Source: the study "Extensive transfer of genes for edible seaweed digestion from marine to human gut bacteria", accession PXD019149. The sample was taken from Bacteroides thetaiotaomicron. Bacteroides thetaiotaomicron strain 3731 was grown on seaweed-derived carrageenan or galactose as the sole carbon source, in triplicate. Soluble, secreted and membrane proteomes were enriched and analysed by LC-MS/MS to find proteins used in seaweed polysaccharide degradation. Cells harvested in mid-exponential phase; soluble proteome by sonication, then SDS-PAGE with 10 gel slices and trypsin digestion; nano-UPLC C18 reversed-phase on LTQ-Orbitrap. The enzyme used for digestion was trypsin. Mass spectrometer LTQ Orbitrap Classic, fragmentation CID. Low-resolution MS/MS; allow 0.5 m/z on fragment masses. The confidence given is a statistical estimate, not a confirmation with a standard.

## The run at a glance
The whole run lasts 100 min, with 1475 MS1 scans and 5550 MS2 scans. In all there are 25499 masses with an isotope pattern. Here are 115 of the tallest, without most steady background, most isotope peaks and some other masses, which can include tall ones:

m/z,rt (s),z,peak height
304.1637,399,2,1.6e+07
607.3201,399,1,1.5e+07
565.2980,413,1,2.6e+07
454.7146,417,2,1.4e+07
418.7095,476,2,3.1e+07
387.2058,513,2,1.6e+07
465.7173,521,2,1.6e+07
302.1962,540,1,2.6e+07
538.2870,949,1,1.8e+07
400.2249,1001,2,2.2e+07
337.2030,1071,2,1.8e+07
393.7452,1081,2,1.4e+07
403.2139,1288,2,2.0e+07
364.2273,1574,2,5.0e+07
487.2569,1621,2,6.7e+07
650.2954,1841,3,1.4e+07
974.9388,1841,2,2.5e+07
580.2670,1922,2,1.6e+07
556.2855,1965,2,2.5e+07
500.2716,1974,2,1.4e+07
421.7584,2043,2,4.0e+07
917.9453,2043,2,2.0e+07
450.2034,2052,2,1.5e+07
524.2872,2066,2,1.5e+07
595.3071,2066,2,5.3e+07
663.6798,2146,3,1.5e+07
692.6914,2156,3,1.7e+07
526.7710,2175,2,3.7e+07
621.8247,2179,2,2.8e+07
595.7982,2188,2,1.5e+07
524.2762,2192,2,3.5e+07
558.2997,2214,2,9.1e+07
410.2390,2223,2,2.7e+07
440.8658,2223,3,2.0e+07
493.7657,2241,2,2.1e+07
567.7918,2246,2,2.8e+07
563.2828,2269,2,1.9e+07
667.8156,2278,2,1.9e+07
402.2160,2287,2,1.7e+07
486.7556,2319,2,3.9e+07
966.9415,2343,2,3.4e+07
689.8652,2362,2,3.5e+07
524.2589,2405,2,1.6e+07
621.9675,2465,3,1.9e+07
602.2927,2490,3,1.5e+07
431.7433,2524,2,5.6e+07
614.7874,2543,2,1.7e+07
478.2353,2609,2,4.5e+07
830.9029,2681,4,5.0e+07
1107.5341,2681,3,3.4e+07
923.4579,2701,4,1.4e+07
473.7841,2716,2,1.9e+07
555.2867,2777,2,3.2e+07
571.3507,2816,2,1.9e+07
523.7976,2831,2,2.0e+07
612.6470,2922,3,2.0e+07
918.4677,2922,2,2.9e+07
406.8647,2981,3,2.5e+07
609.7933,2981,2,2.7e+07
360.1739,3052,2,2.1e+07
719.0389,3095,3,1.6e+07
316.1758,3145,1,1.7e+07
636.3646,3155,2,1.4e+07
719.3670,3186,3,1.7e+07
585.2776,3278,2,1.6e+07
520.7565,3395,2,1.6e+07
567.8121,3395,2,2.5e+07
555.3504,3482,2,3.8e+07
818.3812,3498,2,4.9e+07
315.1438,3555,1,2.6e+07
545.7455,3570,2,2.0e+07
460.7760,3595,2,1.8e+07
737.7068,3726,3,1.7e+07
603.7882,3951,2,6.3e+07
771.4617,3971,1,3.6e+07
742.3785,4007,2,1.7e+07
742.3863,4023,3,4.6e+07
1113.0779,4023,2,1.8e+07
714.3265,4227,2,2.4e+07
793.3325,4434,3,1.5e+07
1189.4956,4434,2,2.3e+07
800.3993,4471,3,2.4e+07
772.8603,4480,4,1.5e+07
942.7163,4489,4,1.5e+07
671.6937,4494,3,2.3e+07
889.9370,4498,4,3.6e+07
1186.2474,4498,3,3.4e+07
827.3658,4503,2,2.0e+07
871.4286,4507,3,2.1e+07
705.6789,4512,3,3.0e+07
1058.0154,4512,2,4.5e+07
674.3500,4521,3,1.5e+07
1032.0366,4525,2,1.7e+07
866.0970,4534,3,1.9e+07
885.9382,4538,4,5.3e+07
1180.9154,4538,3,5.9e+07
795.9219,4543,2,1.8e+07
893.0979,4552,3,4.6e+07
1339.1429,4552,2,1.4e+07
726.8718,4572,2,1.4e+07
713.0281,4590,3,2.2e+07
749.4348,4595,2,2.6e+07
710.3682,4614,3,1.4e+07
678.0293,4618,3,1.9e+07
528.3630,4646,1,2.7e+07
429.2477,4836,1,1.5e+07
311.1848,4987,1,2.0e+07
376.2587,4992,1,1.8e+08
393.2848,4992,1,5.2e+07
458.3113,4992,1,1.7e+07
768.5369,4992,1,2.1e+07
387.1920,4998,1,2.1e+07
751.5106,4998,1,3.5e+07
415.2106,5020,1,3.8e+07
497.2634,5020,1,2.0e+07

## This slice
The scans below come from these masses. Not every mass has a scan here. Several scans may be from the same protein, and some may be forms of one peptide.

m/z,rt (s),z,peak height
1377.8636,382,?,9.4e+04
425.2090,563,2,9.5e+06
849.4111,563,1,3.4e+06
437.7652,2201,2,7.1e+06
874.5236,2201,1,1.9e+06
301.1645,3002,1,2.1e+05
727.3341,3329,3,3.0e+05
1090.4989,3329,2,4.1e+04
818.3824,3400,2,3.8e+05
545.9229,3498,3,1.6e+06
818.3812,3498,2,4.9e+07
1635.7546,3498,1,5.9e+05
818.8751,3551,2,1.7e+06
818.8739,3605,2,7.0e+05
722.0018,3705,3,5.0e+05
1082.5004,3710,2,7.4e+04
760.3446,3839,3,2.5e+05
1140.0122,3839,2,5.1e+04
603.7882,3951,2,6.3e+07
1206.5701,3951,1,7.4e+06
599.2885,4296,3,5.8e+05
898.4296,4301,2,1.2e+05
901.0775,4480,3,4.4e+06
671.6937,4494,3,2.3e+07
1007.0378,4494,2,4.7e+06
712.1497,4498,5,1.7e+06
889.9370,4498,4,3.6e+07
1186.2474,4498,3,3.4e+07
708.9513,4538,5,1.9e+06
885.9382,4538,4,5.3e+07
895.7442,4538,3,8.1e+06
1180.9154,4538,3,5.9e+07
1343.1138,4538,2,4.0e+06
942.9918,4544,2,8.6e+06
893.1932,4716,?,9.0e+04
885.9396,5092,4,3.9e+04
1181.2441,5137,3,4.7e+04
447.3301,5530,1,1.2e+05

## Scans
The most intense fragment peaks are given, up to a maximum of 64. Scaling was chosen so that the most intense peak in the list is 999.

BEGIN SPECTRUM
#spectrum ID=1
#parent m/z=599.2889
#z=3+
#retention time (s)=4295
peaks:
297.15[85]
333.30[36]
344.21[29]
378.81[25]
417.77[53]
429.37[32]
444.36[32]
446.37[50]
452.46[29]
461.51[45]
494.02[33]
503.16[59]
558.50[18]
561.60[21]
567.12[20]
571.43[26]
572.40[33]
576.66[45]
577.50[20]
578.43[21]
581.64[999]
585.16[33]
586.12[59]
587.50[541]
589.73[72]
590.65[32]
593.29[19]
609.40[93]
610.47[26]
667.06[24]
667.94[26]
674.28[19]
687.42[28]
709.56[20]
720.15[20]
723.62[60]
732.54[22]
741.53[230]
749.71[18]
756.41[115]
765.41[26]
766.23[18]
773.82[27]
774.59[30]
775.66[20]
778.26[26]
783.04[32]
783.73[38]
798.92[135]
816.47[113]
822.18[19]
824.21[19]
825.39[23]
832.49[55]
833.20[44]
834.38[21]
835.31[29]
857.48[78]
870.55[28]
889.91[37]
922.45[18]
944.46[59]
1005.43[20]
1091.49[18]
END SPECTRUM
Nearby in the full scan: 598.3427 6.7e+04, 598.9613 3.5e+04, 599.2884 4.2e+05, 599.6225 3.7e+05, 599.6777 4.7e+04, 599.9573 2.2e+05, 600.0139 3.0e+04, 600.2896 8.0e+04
Annotated peaks: 333.30: y3 +ADK | 446.37: y4 +L | 609.40: y5 +Y | 756.41: y6 +F | 857.48: y7 +T | 944.46: y8 +S | 667.94: y11++ +KDF | 741.53: y12++ +F | 798.92: y13++ +N[Deamidated] | 297.15: b3-H2O | 572.40: b5-H2O | 687.42: b6-H2O | 816.47: b14-H2O++ | 610.47: y5 isotope
Best hit: QAN[Deamidated]FKDFSTFYLADK [90%]
Source protein: DUF4136 domain-containing protein (DW011_12390, A0A0N7IAU0)

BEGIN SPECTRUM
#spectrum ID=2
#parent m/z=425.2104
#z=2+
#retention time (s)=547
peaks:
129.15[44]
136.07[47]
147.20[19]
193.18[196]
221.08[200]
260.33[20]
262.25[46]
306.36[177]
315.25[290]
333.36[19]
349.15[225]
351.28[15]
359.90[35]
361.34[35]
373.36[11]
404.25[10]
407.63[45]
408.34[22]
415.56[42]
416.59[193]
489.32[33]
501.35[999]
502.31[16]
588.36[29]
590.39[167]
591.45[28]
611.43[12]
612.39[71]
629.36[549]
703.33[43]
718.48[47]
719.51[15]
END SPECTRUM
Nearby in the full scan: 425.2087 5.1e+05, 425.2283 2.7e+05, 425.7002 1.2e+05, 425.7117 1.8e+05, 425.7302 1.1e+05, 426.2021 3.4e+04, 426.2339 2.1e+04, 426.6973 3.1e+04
Annotated peaks: 147.20: y1 +K | 262.25: y2 +D | 501.35: y5 +PAA | 629.36: y6 +Q | 221.08: b2 +GY | 349.15: b3 +Q | 588.36: b6 +PAA | 703.33: b7 +D | 129.15: y1-H2O | 612.39: y6-NH3 | 306.36: y6-H2O++ | 193.18: a2 | 489.32: a5 | 315.25: y3-H2O or y6++ | 416.59: prec-H2O++ | 136.07: imm Y | 502.31: y5 isotope
Best hit: GYQPAADK [90%]
Source protein: DUF4136 domain-containing protein (DW011_12390, A0A0N7IAU0)

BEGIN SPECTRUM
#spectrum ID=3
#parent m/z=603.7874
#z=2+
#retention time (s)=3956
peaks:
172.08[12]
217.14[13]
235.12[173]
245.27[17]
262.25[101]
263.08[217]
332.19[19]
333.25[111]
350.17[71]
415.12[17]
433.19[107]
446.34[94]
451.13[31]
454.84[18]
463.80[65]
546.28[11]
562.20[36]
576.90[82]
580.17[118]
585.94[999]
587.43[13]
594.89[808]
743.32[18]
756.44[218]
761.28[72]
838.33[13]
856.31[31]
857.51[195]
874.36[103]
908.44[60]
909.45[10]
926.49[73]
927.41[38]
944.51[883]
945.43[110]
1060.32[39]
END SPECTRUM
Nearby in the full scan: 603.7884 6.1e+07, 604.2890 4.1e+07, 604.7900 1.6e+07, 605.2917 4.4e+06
Relative to scan 1, this peptide measures about 589.28 Da lighter. The peaks in common include scan 1's y3, y4, y6, y7 and y8.
Annotated peaks: 262.25: y2 +DK | 333.25: y3 +A | 446.34: y4 +L | 756.44: y6 +FY | 857.51: y7 +T | 944.51: y8 +S | 263.08: b2 +DF | 350.17: b3 +S | 451.13: b4 +T | 761.28: b6 +FY | 874.36: b7 +L | 926.49: y8-H2O | 463.80: y8-H2O++ | 332.19: b3-H2O | 433.19: b4-H2O | 580.17: b5-H2O | 743.32: b6-H2O | 856.31: b7-H2O | 235.12: a2 | 594.89: prec-H2O++
Best hit: DFSTFYLADK [99%]
Source protein: DUF4136 domain-containing protein (DW011_12390, A0A0N7IAU0)

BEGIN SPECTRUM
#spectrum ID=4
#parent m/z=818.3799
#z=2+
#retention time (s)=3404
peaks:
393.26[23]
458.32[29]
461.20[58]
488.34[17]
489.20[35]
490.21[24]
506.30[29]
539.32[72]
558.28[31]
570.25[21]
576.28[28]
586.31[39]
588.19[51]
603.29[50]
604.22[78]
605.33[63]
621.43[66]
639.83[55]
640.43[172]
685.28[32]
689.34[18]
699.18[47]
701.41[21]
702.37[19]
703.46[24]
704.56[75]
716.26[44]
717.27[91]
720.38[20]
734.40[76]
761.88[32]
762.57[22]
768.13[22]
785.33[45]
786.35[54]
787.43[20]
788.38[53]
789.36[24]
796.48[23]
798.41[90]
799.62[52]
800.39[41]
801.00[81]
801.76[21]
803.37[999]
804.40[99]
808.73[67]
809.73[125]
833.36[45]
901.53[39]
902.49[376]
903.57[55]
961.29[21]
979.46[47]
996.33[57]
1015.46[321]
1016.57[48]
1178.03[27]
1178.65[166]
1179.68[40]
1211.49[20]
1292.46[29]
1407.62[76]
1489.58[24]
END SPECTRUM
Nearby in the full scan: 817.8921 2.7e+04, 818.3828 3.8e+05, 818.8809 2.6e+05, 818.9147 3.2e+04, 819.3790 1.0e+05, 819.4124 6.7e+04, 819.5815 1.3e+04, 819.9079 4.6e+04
Annotated peaks: 539.32: y4 | 640.43: y5 +T | 803.37: y6 +Y | 902.49: y7 +V | 1015.46: y8 +L | 1178.65: y9 +Y | 1407.62: y11 +DN | 704.56: y11++ | 761.88: y12++ +D | 458.32: b4 | 621.43: b5 +Y | 734.40: b6 +L | 833.36: b7 +V | 1211.49: b10 +YTN | 1489.58: b12 +YD | 785.33: y6-H2O | 786.35: y6-NH3 | 603.29: b5-H2O | 604.22: b5-NH3 | 716.26: b6-H2O | 717.27: b6-NH3 | 979.46: b8-NH3 | 809.73: prec-H2O++ | 787.43: y6-NH3 isotope | 804.40: y6 isotope | 903.57: y7 isotope | 1016.57: y8 isotope | 1179.68: y9 isotope
Best hit: LDDNYLVYTNYDK [99%]
Source protein: DUF4136 domain-containing protein (DW011_12390, A0A0N7IAU0)

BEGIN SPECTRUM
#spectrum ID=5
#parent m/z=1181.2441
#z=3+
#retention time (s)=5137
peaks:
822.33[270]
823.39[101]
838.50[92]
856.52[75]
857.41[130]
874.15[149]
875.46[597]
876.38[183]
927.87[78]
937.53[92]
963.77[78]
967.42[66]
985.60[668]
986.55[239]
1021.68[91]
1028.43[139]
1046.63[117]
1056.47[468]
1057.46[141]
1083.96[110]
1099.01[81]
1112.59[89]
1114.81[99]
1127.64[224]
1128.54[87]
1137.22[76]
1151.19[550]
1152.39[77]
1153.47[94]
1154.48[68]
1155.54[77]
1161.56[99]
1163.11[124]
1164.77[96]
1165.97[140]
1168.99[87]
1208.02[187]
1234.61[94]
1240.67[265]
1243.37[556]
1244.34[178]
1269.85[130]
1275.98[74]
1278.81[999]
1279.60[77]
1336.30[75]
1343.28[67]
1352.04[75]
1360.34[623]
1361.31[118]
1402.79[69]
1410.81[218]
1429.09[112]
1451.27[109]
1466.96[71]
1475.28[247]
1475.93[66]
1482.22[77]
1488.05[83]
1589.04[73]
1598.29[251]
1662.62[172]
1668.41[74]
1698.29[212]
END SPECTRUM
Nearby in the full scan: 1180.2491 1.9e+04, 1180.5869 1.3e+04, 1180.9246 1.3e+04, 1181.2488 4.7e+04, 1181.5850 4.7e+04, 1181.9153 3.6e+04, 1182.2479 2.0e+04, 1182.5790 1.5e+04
Annotated peaks: 822.33: y7 | 1056.47: y9 +AY | 1127.64: y10 +A | 1240.67: y11 +L | 963.77: y18++ | 1028.43: y19++ +E | 1165.97: y21++ +YL | 1451.27: y26++ | 856.52: b8 | 1488.05: b13 | 1208.02: b22++ | 1243.37: b23++ +A | 1475.93: b27++ | 1598.29: b29++ +NM | 1698.29: b31++ +EA | 838.50: b8-H2O | 1021.68: b19-H2O++ | 1466.96: b27-H2O++ | 985.60: y8 or b9 | 1278.81: y23++ or b24++ | 823.39: y7 isotope | 1057.46: y9 isotope | 1128.54: y10 isotope
Best hit: ILVISDSKEPEYLEGEGAEQ[Deamidated]ILAAYTENMEAK [40%] or ILVISDSKEPEYLEGEGAEQILAAYTEN[Deamidated]MEAK [35%] or ILVISDSKEPEYLEGEGAEQILAAYTENMEAK via the M+1 peak [10%]
Source protein: DUF4136 domain-containing protein (DW011_12390, A0A0N7IAU0)

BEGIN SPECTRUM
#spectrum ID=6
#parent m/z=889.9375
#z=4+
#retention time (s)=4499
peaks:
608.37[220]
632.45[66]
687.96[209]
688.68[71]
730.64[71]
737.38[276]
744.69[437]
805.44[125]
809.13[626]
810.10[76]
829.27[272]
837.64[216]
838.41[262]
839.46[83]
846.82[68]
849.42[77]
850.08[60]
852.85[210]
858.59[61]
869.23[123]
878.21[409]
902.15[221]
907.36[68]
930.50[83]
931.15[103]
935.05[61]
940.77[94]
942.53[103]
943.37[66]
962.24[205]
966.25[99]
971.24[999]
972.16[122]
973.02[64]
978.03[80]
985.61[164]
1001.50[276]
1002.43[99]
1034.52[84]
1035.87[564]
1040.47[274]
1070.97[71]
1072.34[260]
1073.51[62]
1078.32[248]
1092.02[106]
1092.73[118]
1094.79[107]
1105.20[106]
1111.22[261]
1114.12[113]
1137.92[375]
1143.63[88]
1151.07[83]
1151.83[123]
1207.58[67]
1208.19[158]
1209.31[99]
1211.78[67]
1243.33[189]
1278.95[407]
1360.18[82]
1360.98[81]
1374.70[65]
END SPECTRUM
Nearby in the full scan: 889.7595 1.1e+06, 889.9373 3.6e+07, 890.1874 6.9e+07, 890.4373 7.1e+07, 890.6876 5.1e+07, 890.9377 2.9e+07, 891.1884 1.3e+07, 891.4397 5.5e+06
Annotated peaks: 608.37: y5 | 737.38: y6 +E | 838.41: y7 +T | 1001.50: y8 +Y | 1143.63: y10 +AA | 849.42: y15++ | 878.21: y16++ +G | 942.53: y17++ +E | 971.24: y18++ +G | 1035.87: y19++ +E | 1092.02: y20++ +L | 1040.47: y28+++ | 1111.22: y30+++ +VI | 985.61: b9 | 1211.78: b11 +PE | 1374.70: b12 +Y | 687.96: b12++ | 744.69: b13++ +L | 809.13: b14++ +E | 837.64: b15++ +G | 902.15: b16++ +E | 930.50: b17++ +G | 966.25: b18++ +A | 1094.79: b20++ +EQ | 1151.07: b21++ +I | 1207.58: b22++ +L | 1243.33: b23++ +A | 1278.95: b24++ +A | 1360.18: b25++ +Y | 839.46: y7 isotope | 1002.43: y8 isotope
Best hit: ILVISDSKEPEYLEGEGAEQILAAYTENM[Oxidation]EAK [99%]
Source protein: DUF4136 domain-containing protein (DW011_12390, A0A0N7IAU0)

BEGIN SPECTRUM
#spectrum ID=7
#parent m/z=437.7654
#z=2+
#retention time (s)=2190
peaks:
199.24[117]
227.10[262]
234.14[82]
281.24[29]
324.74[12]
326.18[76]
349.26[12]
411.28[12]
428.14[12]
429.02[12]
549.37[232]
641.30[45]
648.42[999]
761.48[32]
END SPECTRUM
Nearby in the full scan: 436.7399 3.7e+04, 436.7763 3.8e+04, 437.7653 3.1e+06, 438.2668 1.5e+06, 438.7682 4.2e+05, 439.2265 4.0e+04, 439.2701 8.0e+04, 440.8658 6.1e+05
Annotated peaks: 234.14: y2 +SK | 349.26: y3 +D | 549.37: y5 +IS | 648.42: y6 +V | 761.48: y7 +L | 227.10: b2 +IL | 326.18: b3 +V | 641.30: b6 +ISD | 199.24: a2
Best hit: ILVISDSK [99%]
Source protein: DUF4136 domain-containing protein (DW011_12390, A0A0N7IAU0)

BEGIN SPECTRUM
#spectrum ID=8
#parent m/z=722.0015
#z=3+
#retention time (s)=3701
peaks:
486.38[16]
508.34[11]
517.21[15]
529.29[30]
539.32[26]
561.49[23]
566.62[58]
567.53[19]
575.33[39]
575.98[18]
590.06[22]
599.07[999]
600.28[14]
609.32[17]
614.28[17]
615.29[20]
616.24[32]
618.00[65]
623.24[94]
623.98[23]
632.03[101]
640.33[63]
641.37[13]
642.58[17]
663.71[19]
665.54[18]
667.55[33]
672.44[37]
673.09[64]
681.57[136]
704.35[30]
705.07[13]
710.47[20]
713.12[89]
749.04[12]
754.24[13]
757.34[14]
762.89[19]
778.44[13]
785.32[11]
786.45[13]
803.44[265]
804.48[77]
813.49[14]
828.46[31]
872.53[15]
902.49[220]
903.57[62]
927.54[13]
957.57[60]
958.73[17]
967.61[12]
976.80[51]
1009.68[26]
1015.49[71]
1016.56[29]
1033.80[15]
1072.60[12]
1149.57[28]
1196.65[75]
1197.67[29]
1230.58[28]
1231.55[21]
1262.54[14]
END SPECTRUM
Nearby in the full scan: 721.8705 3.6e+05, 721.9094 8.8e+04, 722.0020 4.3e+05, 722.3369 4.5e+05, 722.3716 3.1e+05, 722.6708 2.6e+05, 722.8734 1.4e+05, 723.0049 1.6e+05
Against scan 4, the neutral mass is about 528.24 Da heavier. The peaks in common include that scan's y4, y5, y6, y7, y8 and y11++. Moved by the same mass: that scan's b5 to 1149.57 (b10 here).
Annotated peaks: 539.32: y4 | 640.33: y5 +T | 803.44: y6 +Y | 902.49: y7 +V | 1015.49: y8 +L | 590.06: y9++ +Y | 704.35: y11++ +DN | 529.29: b5 | 1149.57: b10 | 575.33: b10++ | 632.03: b11++ +L | 681.57: b12++ +V | 1009.68: b17++ | 672.44: b12-H2O++ | 641.37: y5 isotope | 903.57: y7 isotope | 1016.56: y8 isotope
Best hit: PDMGKLDDNYLVYTNYDK [99%]
Source protein: DUF4136 domain-containing protein (DW011_12390, A0A0N7IAU0)

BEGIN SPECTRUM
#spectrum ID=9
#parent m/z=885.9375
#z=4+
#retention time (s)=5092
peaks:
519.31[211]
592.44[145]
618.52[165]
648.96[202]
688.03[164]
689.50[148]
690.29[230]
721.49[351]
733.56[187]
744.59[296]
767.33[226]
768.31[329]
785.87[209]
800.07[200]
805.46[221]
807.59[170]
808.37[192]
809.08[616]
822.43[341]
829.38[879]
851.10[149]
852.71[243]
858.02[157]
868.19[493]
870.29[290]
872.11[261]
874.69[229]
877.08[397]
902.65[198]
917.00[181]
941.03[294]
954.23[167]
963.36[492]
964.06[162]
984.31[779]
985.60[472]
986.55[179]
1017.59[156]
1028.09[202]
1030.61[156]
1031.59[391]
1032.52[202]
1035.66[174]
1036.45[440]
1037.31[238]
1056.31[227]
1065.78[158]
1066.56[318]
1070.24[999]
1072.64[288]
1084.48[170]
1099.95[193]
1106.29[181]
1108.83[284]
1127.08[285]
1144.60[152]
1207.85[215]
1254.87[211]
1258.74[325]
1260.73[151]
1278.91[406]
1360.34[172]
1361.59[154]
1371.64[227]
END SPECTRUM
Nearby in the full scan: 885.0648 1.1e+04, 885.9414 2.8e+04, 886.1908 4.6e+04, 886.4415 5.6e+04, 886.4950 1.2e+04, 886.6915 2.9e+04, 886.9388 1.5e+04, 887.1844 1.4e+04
Relative to scan 6, this peptide measures about 16.00 Da lighter. The peaks in common include scan 6's b12++, b13++, b14++, b22++ and b25++. Shifted by that mass, divided by the ion's charge: that scan's y5 to 592.44, y6 to 721.49, y7 to 822.43, y16++ to 870.29, y18++ to 963.36.
Annotated peaks: 592.44: y5 | 721.49: y6 +E | 822.43: y7 +T | 870.29: y16++ | 963.36: y18++ +GE | 1084.48: y20++ +LE | 688.03: b12++ | 744.59: b13++ +L | 809.08: b14++ +E | 1030.61: b19++ | 1207.85: b22++ +QIL | 1360.34: b25++ +AAY | 985.60: y8 or b9 | 1278.91: b24++ or y23++
Best hit: ILVISDSKEPEYLEGEGAEQILAAYTENMEAK [90%]
Source protein: DUF4136 domain-containing protein (DW011_12390, A0A0N7IAU0)

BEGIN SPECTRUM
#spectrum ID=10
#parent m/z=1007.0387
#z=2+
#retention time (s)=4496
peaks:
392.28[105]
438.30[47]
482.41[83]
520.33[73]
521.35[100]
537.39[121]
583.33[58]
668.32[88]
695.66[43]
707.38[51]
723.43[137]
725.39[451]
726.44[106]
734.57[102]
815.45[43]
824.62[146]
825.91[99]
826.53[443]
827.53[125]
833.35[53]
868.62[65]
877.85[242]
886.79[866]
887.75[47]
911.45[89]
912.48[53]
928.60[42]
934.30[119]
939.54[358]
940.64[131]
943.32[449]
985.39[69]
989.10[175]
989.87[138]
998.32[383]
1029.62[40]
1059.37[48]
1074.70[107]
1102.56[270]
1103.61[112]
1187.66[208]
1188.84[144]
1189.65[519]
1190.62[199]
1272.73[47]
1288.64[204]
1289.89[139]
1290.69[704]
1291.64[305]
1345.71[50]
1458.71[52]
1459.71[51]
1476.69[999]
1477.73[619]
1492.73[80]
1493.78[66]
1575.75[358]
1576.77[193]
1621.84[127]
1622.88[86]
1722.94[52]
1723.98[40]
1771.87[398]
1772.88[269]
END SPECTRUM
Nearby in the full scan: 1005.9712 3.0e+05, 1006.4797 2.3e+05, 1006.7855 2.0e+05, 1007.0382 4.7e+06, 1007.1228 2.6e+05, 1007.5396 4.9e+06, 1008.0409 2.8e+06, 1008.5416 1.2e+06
Annotated peaks: 392.28: y4 | 521.35: y5 +E | 668.32: y6 +F | 725.39: y7 +G | 826.53: y8 +T | 939.54: y9 +L | 1102.56: y10 +Y | 1189.65: y11 +S | 1290.69: y12 +T | 1476.69: y13 +W | 1575.75: y14 +V | 1771.87: y16 +PV | 886.79: y16++ | 943.32: y17++ +L | 438.30: b4 | 537.39: b5 +V | 723.43: b6 +W | 824.62: b7 +T | 911.45: b8 +S | 1074.70: b9 +Y | 1187.66: b10 +L | 1288.64: b11 +T | 1345.71: b12 +G | 1492.73: b13 +F | 1621.84: b14 +E | 1722.94: b15 +T | 707.38: y7-H2O | 1272.73: y12-H2O | 1458.71: y13-H2O | 520.33: b5-NH3 | 934.30: b17++ or y17-H2O++ | 998.32: prec-H2O++ | 726.44: y7 isotope | 827.53: y8 isotope | 912.48: b8 isotope | 940.64: y9 isotope | 1103.61: y10 isotope | 1188.84: b10 isotope | 1190.62: y11 isotope | 1291.64: y12 isotope | 1477.73: y13 isotope | 1493.78: b13 isotope | 1576.77: y14 isotope | 1622.88: b14 isotope | 1723.98: b15 isotope | 1772.88: y16 isotope
Best hit: KLPVVWTSYLTGFETGSK [99%]
Source protein: DUF4136 domain-containing protein (DW011_12390, A0A0N7IAU0)

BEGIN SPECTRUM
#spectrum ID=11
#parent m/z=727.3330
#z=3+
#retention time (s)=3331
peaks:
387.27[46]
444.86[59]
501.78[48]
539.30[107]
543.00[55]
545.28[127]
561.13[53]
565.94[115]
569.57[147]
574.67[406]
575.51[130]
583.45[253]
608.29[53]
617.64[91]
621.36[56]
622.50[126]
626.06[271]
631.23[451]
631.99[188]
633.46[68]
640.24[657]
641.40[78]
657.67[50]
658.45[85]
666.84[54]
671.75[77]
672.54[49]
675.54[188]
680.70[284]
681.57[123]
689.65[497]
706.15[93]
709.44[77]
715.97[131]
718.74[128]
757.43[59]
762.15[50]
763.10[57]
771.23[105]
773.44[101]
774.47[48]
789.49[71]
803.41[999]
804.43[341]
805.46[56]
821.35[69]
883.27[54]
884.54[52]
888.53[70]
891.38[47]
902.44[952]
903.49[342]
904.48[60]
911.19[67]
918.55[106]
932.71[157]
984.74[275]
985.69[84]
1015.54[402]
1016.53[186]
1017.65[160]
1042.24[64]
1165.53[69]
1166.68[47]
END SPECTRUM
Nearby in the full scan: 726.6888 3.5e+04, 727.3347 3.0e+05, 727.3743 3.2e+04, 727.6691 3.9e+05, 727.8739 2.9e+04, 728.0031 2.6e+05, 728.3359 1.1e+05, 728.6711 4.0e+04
Compared with scan 8, the neutral mass is about 15.99 Da heavier. The peaks in common include that scan's y4, y5, y6, y7 and y8. Moved by the same mass, divided by the ion's charge: scan 8's b5 to 545.28, b10 to 1165.53, b10++ to 583.45, b12++ to 689.65.
Annotated peaks: 539.30: y4 | 640.24: y5 +T | 803.41: y6 +Y | 902.44: y7 +V | 1015.54: y8 +L | 911.19: y15++ | 984.74: y16++ +M[Oxidation] | 1042.24: y17++ +D | 545.28: b5 | 658.45: b6 +L | 773.44: b7 +D | 387.27: b7++ | 888.53: b8 +D | 444.86: b8++ | 501.78: b9++ +N | 1165.53: b10 +Y | 583.45: b10++ | 689.65: b12++ +LV | 771.23: b13++ +Y | 821.35: b14++ +T | 774.47: b7 isotope | 804.43: y6 isotope | 903.49: y7 isotope | 1016.53: y8 isotope | 1166.68: b10 isotope
Best hit: PDM[Oxidation]GKLDDNYLVYTNYDK [99%]
Source protein: DUF4136 domain-containing protein (DW011_12390, A0A0N7IAU0)

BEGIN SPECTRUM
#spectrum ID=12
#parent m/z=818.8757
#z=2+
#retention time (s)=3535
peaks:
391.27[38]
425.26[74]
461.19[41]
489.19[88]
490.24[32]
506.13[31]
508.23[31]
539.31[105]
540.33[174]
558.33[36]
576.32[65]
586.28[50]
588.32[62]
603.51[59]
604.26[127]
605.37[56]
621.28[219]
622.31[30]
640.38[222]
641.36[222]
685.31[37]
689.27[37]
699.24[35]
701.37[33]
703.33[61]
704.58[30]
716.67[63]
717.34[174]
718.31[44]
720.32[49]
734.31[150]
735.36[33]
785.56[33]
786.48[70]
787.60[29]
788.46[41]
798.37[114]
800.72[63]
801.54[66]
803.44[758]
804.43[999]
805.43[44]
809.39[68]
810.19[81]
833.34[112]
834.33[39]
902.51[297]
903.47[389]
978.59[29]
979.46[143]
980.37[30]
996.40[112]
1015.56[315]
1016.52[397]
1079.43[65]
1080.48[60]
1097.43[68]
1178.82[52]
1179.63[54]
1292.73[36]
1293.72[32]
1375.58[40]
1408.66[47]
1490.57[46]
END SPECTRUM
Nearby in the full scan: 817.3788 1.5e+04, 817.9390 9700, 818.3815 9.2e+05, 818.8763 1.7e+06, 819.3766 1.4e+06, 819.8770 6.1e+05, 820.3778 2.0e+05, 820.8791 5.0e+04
Compared with scan 4, the neutral mass is about 0.99 Da heavier. Recurring here: scan 4's b5, b6 and b7.
Annotated peaks: 425.26: y3 +YDK | 540.33: y4 +N[Deamidated] | 804.43: y6 +YT | 903.47: y7 +V | 1016.52: y8 +L | 1179.63: y9 +Y | 1408.66: y11 +DN | 621.28: b5 | 734.31: b6 +L | 833.34: b7 +V | 996.40: b8 +Y | 1097.43: b9 +T | 1375.58: b11 +N[Deamidated]Y | 1490.57: b12 +D | 786.48: y6-H2O | 604.26: b5-NH3 | 717.34: b6-NH3 | 978.59: b8-H2O | 979.46: b8-NH3 | 1079.43: b9-H2O | 810.19: prec-H2O++ | 605.37: b5-NH3 isotope | 622.31: b5 isotope | 718.31: b6-NH3 isotope | 735.36: b6 isotope | 787.60: y6-H2O isotope | 834.33: b7 isotope | 980.37: b8-NH3 isotope
Best hit: LDDNYLVYTN[Deamidated]YDK [98%]
Source protein: DUF4136 domain-containing protein (DW011_12390, A0A0N7IAU0)

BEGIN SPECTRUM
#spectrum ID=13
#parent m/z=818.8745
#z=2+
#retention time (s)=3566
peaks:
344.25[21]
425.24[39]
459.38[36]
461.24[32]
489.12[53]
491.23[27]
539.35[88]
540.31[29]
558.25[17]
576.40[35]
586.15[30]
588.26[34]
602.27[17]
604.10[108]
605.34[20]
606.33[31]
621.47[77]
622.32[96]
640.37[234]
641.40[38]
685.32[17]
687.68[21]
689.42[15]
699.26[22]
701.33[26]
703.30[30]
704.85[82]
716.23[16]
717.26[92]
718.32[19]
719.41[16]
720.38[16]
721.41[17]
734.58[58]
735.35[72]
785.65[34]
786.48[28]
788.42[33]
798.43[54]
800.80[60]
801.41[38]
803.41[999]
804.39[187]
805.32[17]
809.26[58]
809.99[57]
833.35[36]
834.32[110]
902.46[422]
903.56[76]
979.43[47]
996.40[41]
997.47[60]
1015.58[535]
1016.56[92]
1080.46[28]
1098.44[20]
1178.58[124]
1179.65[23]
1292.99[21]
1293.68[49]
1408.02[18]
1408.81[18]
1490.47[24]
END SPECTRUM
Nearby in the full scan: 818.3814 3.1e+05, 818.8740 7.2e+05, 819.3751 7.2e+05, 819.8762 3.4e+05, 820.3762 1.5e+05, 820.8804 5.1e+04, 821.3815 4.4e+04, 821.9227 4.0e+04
Relative to scan 4, the neutral mass is about 0.99 Da heavier. Shared peaks include that scan's y4, y5, y6, y7, y8, y9 and y11++.
Annotated peaks: 425.24: y3 +YDK | 539.35: y4 +N | 640.37: y5 +T | 803.41: y6 +Y | 902.46: y7 +V | 1015.58: y8 +L | 1178.58: y9 +Y | 1293.68: y10 +N[Deamidated] | 704.85: y11++ +D | 344.25: b3 +LDD | 622.32: b5 +N[Deamidated]Y | 735.35: b6 +L | 834.32: b7 +V | 997.47: b8 +Y | 1098.44: b9 +T | 717.26: b6-H2O | 979.43: b8-H2O | 1080.46: b9-H2O | 809.99: prec-H2O++ | 540.31: y4 isotope | 641.40: y5 isotope | 804.39: y6 isotope | 903.56: y7 isotope | 1016.56: y8 isotope | 1179.65: y9 isotope
Best hit: LDDN[Deamidated]YLVYTNYDK [99%]
Source protein: DUF4136 domain-containing protein (DW011_12390, A0A0N7IAU0)

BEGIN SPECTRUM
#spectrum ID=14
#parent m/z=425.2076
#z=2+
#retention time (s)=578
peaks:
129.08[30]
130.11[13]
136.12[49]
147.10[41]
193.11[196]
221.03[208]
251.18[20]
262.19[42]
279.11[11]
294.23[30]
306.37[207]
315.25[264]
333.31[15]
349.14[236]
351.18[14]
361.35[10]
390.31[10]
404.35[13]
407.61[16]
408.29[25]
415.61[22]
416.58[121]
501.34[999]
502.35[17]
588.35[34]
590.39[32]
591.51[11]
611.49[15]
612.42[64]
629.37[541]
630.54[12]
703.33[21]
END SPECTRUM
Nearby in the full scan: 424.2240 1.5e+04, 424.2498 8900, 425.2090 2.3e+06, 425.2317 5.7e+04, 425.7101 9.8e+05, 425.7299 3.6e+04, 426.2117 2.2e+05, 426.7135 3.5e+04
Same precursor as scan 2. Shared peaks include scan 2's b2, b3, b6, b7, y1, y2, y5 and y6.
Annotated peaks: 147.10: y1 +K | 262.19: y2 +D | 501.34: y5 +PAA | 251.18: y5++ | 629.37: y6 +Q | 221.03: b2 +GY | 349.14: b3 +Q | 588.35: b6 +PAA | 703.33: b7 +D | 129.08: y1-H2O | 612.42: y6-NH3 | 306.37: y6-H2O++ | 193.11: a2 | 315.25: y3-H2O or y6++ | 416.58: prec-H2O++ | 136.12: imm Y | 502.35: y5 isotope | 630.54: y6 isotope
Best hit: GYQPAADK [99%]
Source protein: DUF4136 domain-containing protein (DW011_12390, A0A0N7IAU0)

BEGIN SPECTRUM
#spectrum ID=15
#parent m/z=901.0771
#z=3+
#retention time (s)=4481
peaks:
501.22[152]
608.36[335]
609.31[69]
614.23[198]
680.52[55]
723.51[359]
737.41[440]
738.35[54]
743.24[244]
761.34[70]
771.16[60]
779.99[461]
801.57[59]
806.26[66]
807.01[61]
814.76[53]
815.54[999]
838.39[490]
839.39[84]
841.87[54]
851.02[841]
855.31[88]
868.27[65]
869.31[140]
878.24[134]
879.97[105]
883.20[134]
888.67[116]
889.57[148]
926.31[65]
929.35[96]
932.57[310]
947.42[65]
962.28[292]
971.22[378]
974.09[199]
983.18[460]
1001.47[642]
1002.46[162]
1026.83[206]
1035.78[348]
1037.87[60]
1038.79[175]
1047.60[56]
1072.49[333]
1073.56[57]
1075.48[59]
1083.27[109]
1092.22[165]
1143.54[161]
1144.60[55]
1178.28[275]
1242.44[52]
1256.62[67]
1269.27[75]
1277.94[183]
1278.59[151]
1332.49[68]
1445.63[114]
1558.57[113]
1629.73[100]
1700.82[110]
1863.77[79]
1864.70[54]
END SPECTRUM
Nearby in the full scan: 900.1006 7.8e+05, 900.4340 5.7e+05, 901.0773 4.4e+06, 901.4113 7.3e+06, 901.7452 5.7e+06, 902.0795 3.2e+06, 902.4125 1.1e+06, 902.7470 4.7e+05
Compared with scan 6, this peptide measures about 855.51 Da lighter. The peaks in common include that scan's y6, y7, y8, y10, y16++, y18++, y19++ and y20++. Moved by the same mass, divided by the ion's charge: scan 6's b21++ to 723.51 (b13++ here), b22++ to 779.99 (b14++ here), b23++ to 815.54 (b15++ here), b24++ to 851.02 (b16++ here), b25++ to 932.57 (b17++ here).
Annotated peaks: 608.36: y5 | 737.41: y6 +E | 838.39: y7 +T | 1001.47: y8 +Y | 1072.49: y9 +A | 1143.54: y10 +A | 1256.62: y11 +L | 878.24: y16++ | 971.22: y18++ +GE | 1035.78: y19++ +E | 1092.22: y20++ +L | 761.34: b6 | 947.42: b8 +GE | 1075.48: b10 +GA | 1332.49: b12 +EQ | 1445.63: b13 +I | 723.51: b13++ | 779.99: b14++ +L | 1629.73: b15 +A | 815.54: b15++ | 1700.82: b16 +A | 851.02: b16++ | 1863.77: b17 +Y | 932.57: b17++ | 983.18: b18++ +T | 1178.28: b21++ +ENM[Oxidation] | 1242.44: b22++ +E | 1083.27: y20-H2O++ | 614.23: b5-H2O | 929.35: b8-H2O | 841.87: b16-H2O++ | 974.09: b18-H2O++ | 1038.79: b19-H2O++ | 1269.27: b23-H2O++ | 501.22: b4-H2O or y8++ | 609.31: y5 isotope | 738.35: y6 isotope | 839.39: y7 isotope | 1002.46: y8 isotope | 1073.56: y9 isotope | 1144.60: y10 isotope | 1864.70: b17 isotope
Best hit: EPEYLEGEGAEQILAAYTENM[Oxidation]EAK [99%]
Source protein: DUF4136 domain-containing protein (DW011_12390, A0A0N7IAU0)

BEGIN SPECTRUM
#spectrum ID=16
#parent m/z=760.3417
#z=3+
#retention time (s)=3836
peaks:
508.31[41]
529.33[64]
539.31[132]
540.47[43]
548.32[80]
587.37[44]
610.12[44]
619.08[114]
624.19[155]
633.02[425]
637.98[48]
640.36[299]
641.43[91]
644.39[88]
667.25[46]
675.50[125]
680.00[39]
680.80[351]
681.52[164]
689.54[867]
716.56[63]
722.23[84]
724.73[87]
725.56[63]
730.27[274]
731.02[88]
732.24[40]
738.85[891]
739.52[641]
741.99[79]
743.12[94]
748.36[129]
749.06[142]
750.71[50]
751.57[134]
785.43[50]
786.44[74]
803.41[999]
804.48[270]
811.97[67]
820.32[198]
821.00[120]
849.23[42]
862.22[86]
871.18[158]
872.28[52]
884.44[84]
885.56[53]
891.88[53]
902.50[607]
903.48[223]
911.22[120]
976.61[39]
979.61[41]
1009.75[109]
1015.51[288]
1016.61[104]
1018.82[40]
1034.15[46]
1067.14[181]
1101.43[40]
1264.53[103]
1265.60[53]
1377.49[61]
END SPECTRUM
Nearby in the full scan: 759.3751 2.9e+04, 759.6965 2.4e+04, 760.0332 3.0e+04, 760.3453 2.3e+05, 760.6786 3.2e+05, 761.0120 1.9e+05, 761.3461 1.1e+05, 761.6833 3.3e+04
Compared with scan 8, the neutral mass is about 115.02 Da heavier. Recurring here: that scan's y4, y5, y6, y7 and y8. Shifted by that mass, divided by the ion's charge: scan 8's b5 to 644.39 (b6 here), b10 to 1264.53 (b11 here), b10++ to 633.02 (b11++ here), b11++ to 689.54 (b12++ here), b12++ to 738.85 (b13++ here).
Annotated peaks: 539.31: y4 | 640.36: y5 +T | 803.41: y6 +Y | 902.50: y7 +V | 1015.51: y8 +L | 508.31: y8++ | 911.22: y15++ | 976.61: y16++ +M | 1034.15: y17++ +D | 722.23: y18+++ +P | 644.39: b6 | 1101.43: b10 | 1264.53: b11 +Y | 633.02: b11++ | 689.54: b12++ +L | 738.85: b13++ +V | 820.32: b14++ +Y | 871.18: b15++ +T | 1009.75: b17++ +NY | 1067.14: b18++ +D | 785.43: y6-H2O | 786.44: y6-NH3 | 884.44: y7-H2O | 637.98: y10-H2O++ | 680.80: b12-NH3++ or b12-H2O++ | 540.47: y4 isotope | 641.43: y5 isotope | 804.48: y6 isotope | 885.56: y7-H2O isotope | 903.48: y7 isotope | 1016.61: y8 isotope | 1265.60: b11 isotope
Best hit: DPDMGKLDDNYLVYTNYDK [99%]
Source protein: DUF4136 domain-containing protein (DW011_12390, A0A0N7IAU0)

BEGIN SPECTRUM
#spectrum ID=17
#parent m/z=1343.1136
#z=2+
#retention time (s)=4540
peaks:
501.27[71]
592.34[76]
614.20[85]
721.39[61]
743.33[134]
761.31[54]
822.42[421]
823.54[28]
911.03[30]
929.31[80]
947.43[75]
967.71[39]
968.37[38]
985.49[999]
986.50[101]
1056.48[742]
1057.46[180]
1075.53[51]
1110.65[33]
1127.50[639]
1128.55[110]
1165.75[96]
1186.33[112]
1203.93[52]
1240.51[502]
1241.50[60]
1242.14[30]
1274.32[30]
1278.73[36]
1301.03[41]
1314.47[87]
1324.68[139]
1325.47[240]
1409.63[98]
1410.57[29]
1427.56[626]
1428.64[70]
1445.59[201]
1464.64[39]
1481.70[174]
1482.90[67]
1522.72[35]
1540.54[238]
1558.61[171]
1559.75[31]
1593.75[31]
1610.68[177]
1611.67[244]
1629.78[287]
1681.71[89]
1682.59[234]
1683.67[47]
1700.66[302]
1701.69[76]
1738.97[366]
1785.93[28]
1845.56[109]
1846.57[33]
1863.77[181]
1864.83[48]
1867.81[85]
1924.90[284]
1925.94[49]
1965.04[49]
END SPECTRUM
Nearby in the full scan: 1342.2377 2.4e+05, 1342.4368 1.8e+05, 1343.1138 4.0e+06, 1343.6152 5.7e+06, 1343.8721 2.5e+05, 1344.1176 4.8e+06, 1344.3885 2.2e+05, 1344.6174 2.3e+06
Against scan 15, this peptide measures about 16.00 Da lighter. The peaks in common include that scan's b6, b8, b10, b13, b15, b16 and b17. Moved by the same mass: scan 15's y5 to 592.34, y6 to 721.39, y7 to 822.42, y8 to 985.49, y9 to 1056.48.
Annotated peaks: 592.34: y5 | 721.39: y6 +E | 822.42: y7 +T | 985.49: y8 +Y | 1056.48: y9 +A | 1127.50: y10 +A | 1240.51: y11 +L | 1481.70: y13 +QI | 1610.68: y14 +E | 1681.71: y15 +A | 1738.97: y16 +G | 1867.81: y17 +E | 1924.90: y18 +G | 1165.75: y21++ +YLE | 1278.73: y23++ +PE | 761.31: b6 | 947.43: b8 +GE | 1075.53: b10 +GA | 1445.59: b13 +EQI | 1558.61: b14 +L | 1629.78: b15 +A | 1700.66: b16 +A | 1863.77: b17 +Y | 1965.04: b18 +T | 968.37: y8-NH3 | 1110.65: y10-NH3 | 1464.64: y13-NH3 | 1593.75: y14-NH3 | 501.27: b4-H2O | 614.20: b5-H2O | 743.33: b6-H2O | 929.31: b8-H2O | 1186.33: b11-H2O | 1314.47: b12-H2O | 1427.56: b13-H2O | 1540.54: b14-H2O | 1611.67: b15-H2O | 1682.59: b16-H2O | 823.54: y7 isotope | 1128.55: y10 isotope | 1241.50: y11 isotope | 1559.75: b14 isotope | 1701.69: b16 isotope | 1864.83: b17 isotope | 1925.94: y18 isotope
Best hit: EPEYLEGEGAEQILAAYTENMEAK [99%]
Source protein: DUF4136 domain-containing protein (DW011_12390, A0A0N7IAU0)

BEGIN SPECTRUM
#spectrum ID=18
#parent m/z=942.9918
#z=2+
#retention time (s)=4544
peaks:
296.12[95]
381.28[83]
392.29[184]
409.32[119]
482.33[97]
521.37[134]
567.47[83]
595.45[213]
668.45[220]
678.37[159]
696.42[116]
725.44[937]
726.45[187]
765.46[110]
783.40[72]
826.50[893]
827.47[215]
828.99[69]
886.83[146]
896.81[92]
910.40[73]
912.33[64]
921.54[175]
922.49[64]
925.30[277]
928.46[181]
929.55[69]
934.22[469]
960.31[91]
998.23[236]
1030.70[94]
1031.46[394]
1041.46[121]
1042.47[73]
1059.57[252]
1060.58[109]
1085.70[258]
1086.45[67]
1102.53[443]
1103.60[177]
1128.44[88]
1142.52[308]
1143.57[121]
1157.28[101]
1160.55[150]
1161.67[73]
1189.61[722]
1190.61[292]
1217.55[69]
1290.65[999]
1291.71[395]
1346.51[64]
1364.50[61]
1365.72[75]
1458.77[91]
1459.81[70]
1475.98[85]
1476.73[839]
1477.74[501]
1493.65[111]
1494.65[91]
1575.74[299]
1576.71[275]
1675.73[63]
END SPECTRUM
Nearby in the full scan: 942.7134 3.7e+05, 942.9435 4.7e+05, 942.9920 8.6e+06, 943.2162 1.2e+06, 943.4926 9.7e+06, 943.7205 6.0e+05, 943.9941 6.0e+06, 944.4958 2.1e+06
Relative to scan 10, the neutral mass is about 128.09 Da lighter. Recurring here: scan 10's y5, y7, y8, y10, y11, y12, y13 and y14. Moved by the same mass: that scan's b5 to 409.32 (b4 here), b7 to 696.42 (b6 here), b8 to 783.40 (b7 here), b10 to 1059.57 (b9 here), b11 to 1160.55 (b10 here).
Annotated peaks: 392.29: y4 | 521.37: y5 +E | 725.44: y7 +GF | 826.50: y8 +T | 1102.53: y10 +YL | 1189.61: y11 +S | 1290.65: y12 +T | 1476.73: y13 +W | 1575.74: y14 +V | 409.32: b4 | 696.42: b6 +WT | 783.40: b7 +S | 1059.57: b9 +YL | 1160.55: b10 +T | 1217.55: b11 +G | 1493.65: b13 +FE | 921.54: y9-H2O | 1458.77: y13-H2O | 828.99: y15-H2O++ | 678.37: b6-H2O | 765.46: b7-H2O | 928.46: b8-H2O | 381.28: a4 | 567.47: a5 | 595.45: b5 or y11++ | 668.45: y6 or a6 | 934.22: prec-H2O++ | 726.45: y7 isotope | 827.47: y8 isotope | 1060.58: b9 isotope | 1103.60: y10 isotope | 1161.67: b10 isotope | 1190.61: y11 isotope | 1291.71: y12 isotope | 1459.81: y13-H2O isotope | 1477.74: y13 isotope | 1494.65: b13 isotope | 1576.71: y14 isotope
Best hit: LPVVWTSYLTGFETGSK [99%]
Source protein: DUF4136 domain-containing protein (DW011_12390, A0A0N7IAU0)

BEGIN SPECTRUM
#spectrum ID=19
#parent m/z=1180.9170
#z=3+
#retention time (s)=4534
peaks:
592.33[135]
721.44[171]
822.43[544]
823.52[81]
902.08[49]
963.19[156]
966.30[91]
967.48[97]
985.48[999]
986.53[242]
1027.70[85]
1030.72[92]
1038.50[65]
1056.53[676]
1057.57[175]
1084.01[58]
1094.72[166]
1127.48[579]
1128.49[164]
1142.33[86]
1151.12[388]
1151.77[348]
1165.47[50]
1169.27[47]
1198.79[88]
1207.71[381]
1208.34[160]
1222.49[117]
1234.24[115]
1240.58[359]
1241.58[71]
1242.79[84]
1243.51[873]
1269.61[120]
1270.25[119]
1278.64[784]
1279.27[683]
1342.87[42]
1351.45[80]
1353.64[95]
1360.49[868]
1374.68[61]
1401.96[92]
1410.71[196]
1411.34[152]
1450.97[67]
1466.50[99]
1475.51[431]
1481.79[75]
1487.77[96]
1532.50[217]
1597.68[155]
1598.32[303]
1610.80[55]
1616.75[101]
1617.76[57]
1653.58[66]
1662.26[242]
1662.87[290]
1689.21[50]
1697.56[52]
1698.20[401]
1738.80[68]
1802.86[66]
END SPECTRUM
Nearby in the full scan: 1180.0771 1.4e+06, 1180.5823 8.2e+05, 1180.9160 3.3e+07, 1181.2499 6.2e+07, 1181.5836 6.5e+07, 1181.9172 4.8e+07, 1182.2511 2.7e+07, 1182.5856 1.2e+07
Same neutral mass as scan 9, at another charge, but 9 min earlier. Recurring here: that scan's b19++, b22++, b25++, y5, y6, y7, y18++ and y20++.
Annotated peaks: 592.33: y5 | 721.44: y6 +E | 822.43: y7 +T | 985.48: y8 +Y | 1056.53: y9 +A | 1127.48: y10 +A | 1240.58: y11 +L | 1353.64: y12 +I | 1481.79: y13 +Q | 1610.80: y14 +E | 1738.80: y16 +GA | 963.19: y18++ +GE | 1027.70: y19++ +E | 1084.01: y20++ +L | 1165.47: y21++ +Y | 1450.97: y26++ | 1374.68: b12 | 1487.77: b13 +L | 1616.75: b14 +E | 1802.86: b16 +GE | 902.08: b16++ | 966.30: b18++ +GA | 1030.72: b19++ +E | 1094.72: b20++ +Q | 1151.12: b21++ +I | 1207.71: b22++ +L | 1243.51: b23++ +A | 1360.49: b25++ +AY | 1410.71: b26++ +T | 1475.51: b27++ +E | 1532.50: b28++ +N | 1597.68: b29++ +M | 1662.26: b30++ +E | 1698.20: b31++ +A | 1038.50: y9-H2O | 1222.49: y11-H2O | 1142.33: b21-H2O++ | 1198.79: b22-H2O++ | 1234.24: b23-H2O++ | 1351.45: b25-H2O++ | 1401.96: b26-H2O++ | 1466.50: b27-H2O++ | 1653.58: b30-H2O++ | 1269.61: y23-H2O++ or b24-H2O++ | 1278.64: y23++ or b24++ | 823.52: y7 isotope | 986.53: y8 isotope | 1057.57: y9 isotope | 1128.49: y10 isotope | 1241.58: y11 isotope | 1617.76: b14 isotope
Best hit: ILVISDSKEPEYLEGEGAEQILAAYTENMEAK [99%]
Source protein: DUF4136 domain-containing protein (DW011_12390, A0A0N7IAU0)

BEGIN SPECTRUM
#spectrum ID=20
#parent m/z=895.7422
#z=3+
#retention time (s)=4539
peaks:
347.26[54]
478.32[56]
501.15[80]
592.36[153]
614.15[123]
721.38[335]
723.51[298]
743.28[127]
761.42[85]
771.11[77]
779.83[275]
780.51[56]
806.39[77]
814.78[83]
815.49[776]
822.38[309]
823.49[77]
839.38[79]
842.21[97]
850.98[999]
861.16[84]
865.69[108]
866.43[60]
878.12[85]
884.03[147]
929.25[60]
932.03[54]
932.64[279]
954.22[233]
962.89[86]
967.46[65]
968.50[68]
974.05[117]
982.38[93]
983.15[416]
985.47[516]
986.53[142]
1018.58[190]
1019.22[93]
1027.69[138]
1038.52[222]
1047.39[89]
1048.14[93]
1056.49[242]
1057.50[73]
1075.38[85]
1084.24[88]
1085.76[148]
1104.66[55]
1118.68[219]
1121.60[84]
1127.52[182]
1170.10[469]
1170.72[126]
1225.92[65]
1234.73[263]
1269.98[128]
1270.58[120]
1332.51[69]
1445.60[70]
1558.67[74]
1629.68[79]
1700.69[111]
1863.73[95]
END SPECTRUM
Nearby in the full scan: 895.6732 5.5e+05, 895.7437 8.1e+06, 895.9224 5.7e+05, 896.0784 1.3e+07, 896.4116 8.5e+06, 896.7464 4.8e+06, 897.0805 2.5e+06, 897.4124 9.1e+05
Same neutral mass as scan 17, in a different charge state and at about the same time. The peaks in common include scan 17's b15, b16, y5, y6, y7, y8, y9 and y10.
Annotated peaks: 347.26: y3 +EAK | 478.32: y4 +M | 592.36: y5 +N | 721.38: y6 +E | 822.38: y7 +T | 985.47: y8 +Y | 1056.49: y9 +A | 1127.52: y10 +A | 962.89: y18++ | 1027.69: y19++ +E | 1084.24: y20++ +L | 761.42: b6 | 1332.51: b12 | 1445.60: b13 +I | 723.51: b13++ | 1558.67: b14 +L | 779.83: b14++ | 1629.68: b15 +A | 815.49: b15++ | 1700.69: b16 +A | 850.98: b16++ | 932.64: b17++ +Y | 983.15: b18++ +T | 1104.66: b20++ +EN | 1170.10: b21++ +M | 1234.73: b22++ +E | 967.46: y8-H2O | 968.50: y8-NH3 | 861.16: y16-H2O++ | 954.22: y18-H2O++ | 1018.58: y19-H2O++ | 501.15: b4-H2O | 743.28: b6-H2O | 771.11: b14-H2O++ | 974.05: b18-H2O++ | 1038.52: y9-H2O or b19-H2O++ | 1047.39: b19++ or a10 | 823.49: y7 isotope | 986.53: y8 isotope
Best hit: EPEYLEGEGAEQILAAYTENMEAK [99%]
Source protein: DUF4136 domain-containing protein (DW011_12390, A0A0N7IAU0)

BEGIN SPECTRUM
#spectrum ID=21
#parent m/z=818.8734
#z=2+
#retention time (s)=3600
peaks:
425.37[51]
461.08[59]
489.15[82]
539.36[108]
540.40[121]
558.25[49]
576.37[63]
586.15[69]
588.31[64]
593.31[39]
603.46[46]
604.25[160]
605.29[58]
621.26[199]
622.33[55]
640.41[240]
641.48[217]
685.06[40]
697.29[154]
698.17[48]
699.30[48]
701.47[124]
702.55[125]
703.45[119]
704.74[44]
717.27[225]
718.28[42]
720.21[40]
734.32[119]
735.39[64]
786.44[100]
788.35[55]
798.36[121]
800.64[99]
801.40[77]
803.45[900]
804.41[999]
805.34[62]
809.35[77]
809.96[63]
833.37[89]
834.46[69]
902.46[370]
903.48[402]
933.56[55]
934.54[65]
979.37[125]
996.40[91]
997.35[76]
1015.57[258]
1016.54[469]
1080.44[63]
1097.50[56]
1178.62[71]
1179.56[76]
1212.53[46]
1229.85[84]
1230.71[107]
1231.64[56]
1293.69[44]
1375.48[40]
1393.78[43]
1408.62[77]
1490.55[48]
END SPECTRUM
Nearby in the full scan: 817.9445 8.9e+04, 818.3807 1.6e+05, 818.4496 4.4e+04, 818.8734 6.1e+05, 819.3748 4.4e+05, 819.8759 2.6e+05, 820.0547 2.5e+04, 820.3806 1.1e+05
Same precursor as scan 12. Shared peaks include that scan's b12, y3, y4, y6, y7, y8, y9 and y11.
Annotated peaks: 425.37: y3 +YDK | 540.40: y4 +N[Deamidated] | 804.41: y6 +YT | 903.48: y7 +V | 1016.54: y8 +L | 1179.56: y9 +Y | 1293.69: y10 +N | 1408.62: y11 +D | 621.26: b5 | 734.32: b6 +L | 833.37: b7 +V | 996.40: b8 +Y | 1097.50: b9 +T | 1212.53: b10 +N[Deamidated] | 1375.48: b11 +Y | 1490.55: b12 +D | 786.44: y6-H2O | 603.46: b5-H2O | 604.25: b5-NH3 | 717.27: b6-NH3 | 979.37: b8-NH3 | 1080.44: b9-NH3 | 593.31: a5 | 809.96: prec-H2O++ | 605.29: b5-NH3 isotope | 622.33: b5 isotope | 718.28: b6-NH3 isotope | 735.39: b6 isotope | 805.34: y6 isotope
Best hit: LDDNYLVYTN[Deamidated]YDK [80%] or LDDN[Deamidated]YLVYTNYDK [15%]
Source protein: DUF4136 domain-containing protein (DW011_12390, A0A0N7IAU0)

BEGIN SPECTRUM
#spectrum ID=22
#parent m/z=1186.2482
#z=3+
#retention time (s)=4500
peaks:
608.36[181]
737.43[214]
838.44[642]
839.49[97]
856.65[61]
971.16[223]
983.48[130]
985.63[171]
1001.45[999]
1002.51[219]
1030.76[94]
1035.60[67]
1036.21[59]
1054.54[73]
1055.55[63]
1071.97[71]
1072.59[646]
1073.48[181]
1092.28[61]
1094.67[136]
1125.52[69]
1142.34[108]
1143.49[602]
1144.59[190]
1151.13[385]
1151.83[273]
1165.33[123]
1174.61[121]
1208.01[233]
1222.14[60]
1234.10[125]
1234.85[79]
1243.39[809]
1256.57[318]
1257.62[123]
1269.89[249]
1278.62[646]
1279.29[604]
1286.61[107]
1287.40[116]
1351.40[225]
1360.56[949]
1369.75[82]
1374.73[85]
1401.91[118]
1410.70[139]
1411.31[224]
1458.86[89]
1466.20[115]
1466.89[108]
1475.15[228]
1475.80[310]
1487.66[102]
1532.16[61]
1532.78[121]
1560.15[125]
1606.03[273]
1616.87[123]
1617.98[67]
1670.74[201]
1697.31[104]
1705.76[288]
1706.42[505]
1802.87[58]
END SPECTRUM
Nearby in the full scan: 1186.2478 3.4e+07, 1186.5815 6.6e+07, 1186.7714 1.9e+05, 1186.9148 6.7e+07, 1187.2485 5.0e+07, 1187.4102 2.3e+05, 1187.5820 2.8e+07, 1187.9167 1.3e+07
The same neutral mass as scan 6, at another charge and at about the same time. The peaks in common include scan 6's y5, y6, y7, y8, y10, y18++, y19++ and y20++.
Annotated peaks: 608.36: y5 | 737.43: y6 +E | 838.44: y7 +T | 1001.45: y8 +Y | 1072.59: y9 +A | 1143.49: y10 +A | 1256.57: y11 +L | 1369.75: y12 +I | 971.16: y18++ | 1035.60: y19++ +E | 1092.28: y20++ +L | 1286.61: y23++ +PEY | 1458.86: y26++ +SKE | 1560.15: y28++ +SD | 856.65: b8 | 985.63: b9 +E | 1374.73: b12 +PEY | 1487.66: b13 +L | 1616.87: b14 +E | 1802.87: b16 +GE | 1030.76: b19++ +GAE | 1094.67: b20++ +Q | 1151.13: b21++ +I | 1208.01: b22++ +L | 1243.39: b23++ +A | 1278.62: b24++ +A | 1360.56: b25++ +Y | 1410.70: b26++ +T | 1475.15: b27++ +E | 1532.16: b28++ +N | 1606.03: b29++ +M[Oxidation] | 1670.74: b30++ +E | 1705.76: b31++ +A | 983.48: y8-H2O | 1054.54: y9-H2O | 1125.52: y10-H2O | 1142.34: b21-H2O++ | 1269.89: b24-H2O++ | 1401.91: b26-H2O++ | 1351.40: y24++ or b25-H2O++ | 839.49: y7 isotope | 1002.51: y8 isotope | 1073.48: y9 isotope | 1144.59: y10 isotope | 1257.62: y11 isotope | 1617.98: b14 isotope
Best hit: ILVISDSKEPEYLEGEGAEQILAAYTENM[Oxidation]EAK [99%]
Source protein: DUF4136 domain-containing protein (DW011_12390, A0A0N7IAU0)

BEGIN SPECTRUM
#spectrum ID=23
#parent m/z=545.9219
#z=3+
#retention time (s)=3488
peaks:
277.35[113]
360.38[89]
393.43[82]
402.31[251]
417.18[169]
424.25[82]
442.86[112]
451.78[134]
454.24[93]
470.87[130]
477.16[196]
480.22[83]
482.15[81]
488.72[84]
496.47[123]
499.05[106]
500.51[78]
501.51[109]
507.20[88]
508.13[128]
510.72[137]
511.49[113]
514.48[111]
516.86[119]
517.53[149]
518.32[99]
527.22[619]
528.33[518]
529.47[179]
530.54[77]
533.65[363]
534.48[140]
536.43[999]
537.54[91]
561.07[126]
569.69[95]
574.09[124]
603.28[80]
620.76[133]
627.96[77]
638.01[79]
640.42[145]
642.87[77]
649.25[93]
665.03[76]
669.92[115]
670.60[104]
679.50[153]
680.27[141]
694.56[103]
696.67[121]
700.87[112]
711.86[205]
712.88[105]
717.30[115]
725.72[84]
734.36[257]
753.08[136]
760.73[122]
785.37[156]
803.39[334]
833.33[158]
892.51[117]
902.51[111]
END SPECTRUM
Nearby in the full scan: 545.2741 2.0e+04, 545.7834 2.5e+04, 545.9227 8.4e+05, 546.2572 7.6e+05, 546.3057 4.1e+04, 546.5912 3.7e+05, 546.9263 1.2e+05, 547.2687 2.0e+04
Same neutral mass as scan 4, at another charge. Recurring here: scan 4's b6, b7, y5, y6 and y7.
Annotated peaks: 640.42: y5 | 803.39: y6 +Y | 402.31: y6++ | 902.51: y7 +V | 451.78: y7++ | 734.36: b6 | 833.33: b7 +V | 417.18: b7++ | 499.05: b8++ +Y | 638.01: y10-H2O++ | 603.28: b5-H2O
Best hit: LDDNYLVYTNYDK [90%]
Source protein: DUF4136 domain-containing protein (DW011_12390, A0A0N7IAU0)

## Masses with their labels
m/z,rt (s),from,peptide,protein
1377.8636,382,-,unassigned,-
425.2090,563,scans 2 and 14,GYQPAADK,DUF4136 domain-containing protein (A0A0N7IAU0)
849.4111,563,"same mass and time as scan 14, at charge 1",GYQPAADK,DUF4136 domain-containing protein (A0A0N7IAU0)
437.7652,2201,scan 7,ILVISDSK,DUF4136 domain-containing protein (A0A0N7IAU0)
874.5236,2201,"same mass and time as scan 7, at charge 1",ILVISDSK,DUF4136 domain-containing protein (A0A0N7IAU0)
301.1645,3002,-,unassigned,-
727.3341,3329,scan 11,PDM[Oxidation]GKLDDNYLVYTNYDK,DUF4136 domain-containing protein (A0A0N7IAU0)
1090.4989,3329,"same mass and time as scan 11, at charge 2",PDM[Oxidation]GKLDDNYLVYTNYDK,DUF4136 domain-containing protein (A0A0N7IAU0)
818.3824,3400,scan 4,LDDNYLVYTNYDK,DUF4136 domain-containing protein (A0A0N7IAU0)
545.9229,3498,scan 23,LDDNYLVYTNYDK,DUF4136 domain-containing protein (A0A0N7IAU0)
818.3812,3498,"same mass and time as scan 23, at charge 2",LDDNYLVYTNYDK,DUF4136 domain-containing protein (A0A0N7IAU0)
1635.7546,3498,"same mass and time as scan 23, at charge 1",LDDNYLVYTNYDK,DUF4136 domain-containing protein (A0A0N7IAU0)
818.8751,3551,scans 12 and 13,LDDN[Deamidated]YLVYTNYDK,DUF4136 domain-containing protein (A0A0N7IAU0)
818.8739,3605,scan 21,LDDNYLVYTN[Deamidated]YDK (site uncertain),DUF4136 domain-containing protein (A0A0N7IAU0)
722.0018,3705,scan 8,PDMGKLDDNYLVYTNYDK,DUF4136 domain-containing protein (A0A0N7IAU0)
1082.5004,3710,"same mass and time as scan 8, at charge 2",PDMGKLDDNYLVYTNYDK,DUF4136 domain-containing protein (A0A0N7IAU0)
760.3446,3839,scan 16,DPDMGKLDDNYLVYTNYDK,DUF4136 domain-containing protein (A0A0N7IAU0)
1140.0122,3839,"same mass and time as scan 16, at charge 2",DPDMGKLDDNYLVYTNYDK,DUF4136 domain-containing protein (A0A0N7IAU0)
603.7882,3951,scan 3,DFSTFYLADK,DUF4136 domain-containing protein (A0A0N7IAU0)
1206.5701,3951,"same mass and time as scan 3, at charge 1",DFSTFYLADK,DUF4136 domain-containing protein (A0A0N7IAU0)
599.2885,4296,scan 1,QAN[Deamidated]FKDFSTFYLADK,DUF4136 domain-containing protein (A0A0N7IAU0)
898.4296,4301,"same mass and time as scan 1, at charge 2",QAN[Deamidated]FKDFSTFYLADK,DUF4136 domain-containing protein (A0A0N7IAU0)
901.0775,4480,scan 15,EPEYLEGEGAEQILAAYTENM[Oxidation]EAK,DUF4136 domain-containing protein (A0A0N7IAU0)
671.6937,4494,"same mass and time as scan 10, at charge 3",KLPVVWTSYLTGFETGSK,DUF4136 domain-containing protein (A0A0N7IAU0)
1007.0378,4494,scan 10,KLPVVWTSYLTGFETGSK,DUF4136 domain-containing protein (A0A0N7IAU0)
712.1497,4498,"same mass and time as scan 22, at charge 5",ILVISDSKEPEYLEGEGAEQILAAYTENM[Oxidation]EAK,DUF4136 domain-containing protein (A0A0N7IAU0)
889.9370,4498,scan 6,ILVISDSKEPEYLEGEGAEQILAAYTENM[Oxidation]EAK,DUF4136 domain-containing protein (A0A0N7IAU0)
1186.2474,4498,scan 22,ILVISDSKEPEYLEGEGAEQILAAYTENM[Oxidation]EAK,DUF4136 domain-containing protein (A0A0N7IAU0)
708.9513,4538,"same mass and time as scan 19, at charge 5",ILVISDSKEPEYLEGEGAEQILAAYTENMEAK,DUF4136 domain-containing protein (A0A0N7IAU0)
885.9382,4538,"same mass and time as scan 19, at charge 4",ILVISDSKEPEYLEGEGAEQILAAYTENMEAK,DUF4136 domain-containing protein (A0A0N7IAU0)
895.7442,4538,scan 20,EPEYLEGEGAEQILAAYTENMEAK,DUF4136 domain-containing protein (A0A0N7IAU0)
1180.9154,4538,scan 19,ILVISDSKEPEYLEGEGAEQILAAYTENMEAK,DUF4136 domain-containing protein (A0A0N7IAU0)
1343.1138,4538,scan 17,EPEYLEGEGAEQILAAYTENMEAK,DUF4136 domain-containing protein (A0A0N7IAU0)
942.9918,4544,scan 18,LPVVWTSYLTGFETGSK,DUF4136 domain-containing protein (A0A0N7IAU0)
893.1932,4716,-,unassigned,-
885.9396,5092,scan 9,ILVISDSKEPEYLEGEGAEQILAAYTENMEAK,DUF4136 domain-containing protein (A0A0N7IAU0)
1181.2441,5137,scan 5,ILVISDSKEPEYLEGEGAEQ[Deamidated]ILAAYTENMEAK (modification uncertain),DUF4136 domain-containing protein (A0A0N7IAU0)
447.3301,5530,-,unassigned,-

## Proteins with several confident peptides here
- Scans 1, 2, 3, 4, 5, 6, 7, 8, 9, 10, 11, 12, 13, 14, 15, 16, 17, 18, 19, 20, 21, 22 and 23: 11 peptides of DUF4136 domain-containing protein (DW011_12390, A0A0N7IAU0). These scans cover residues 20-93 and 169-186 of its 210 residues.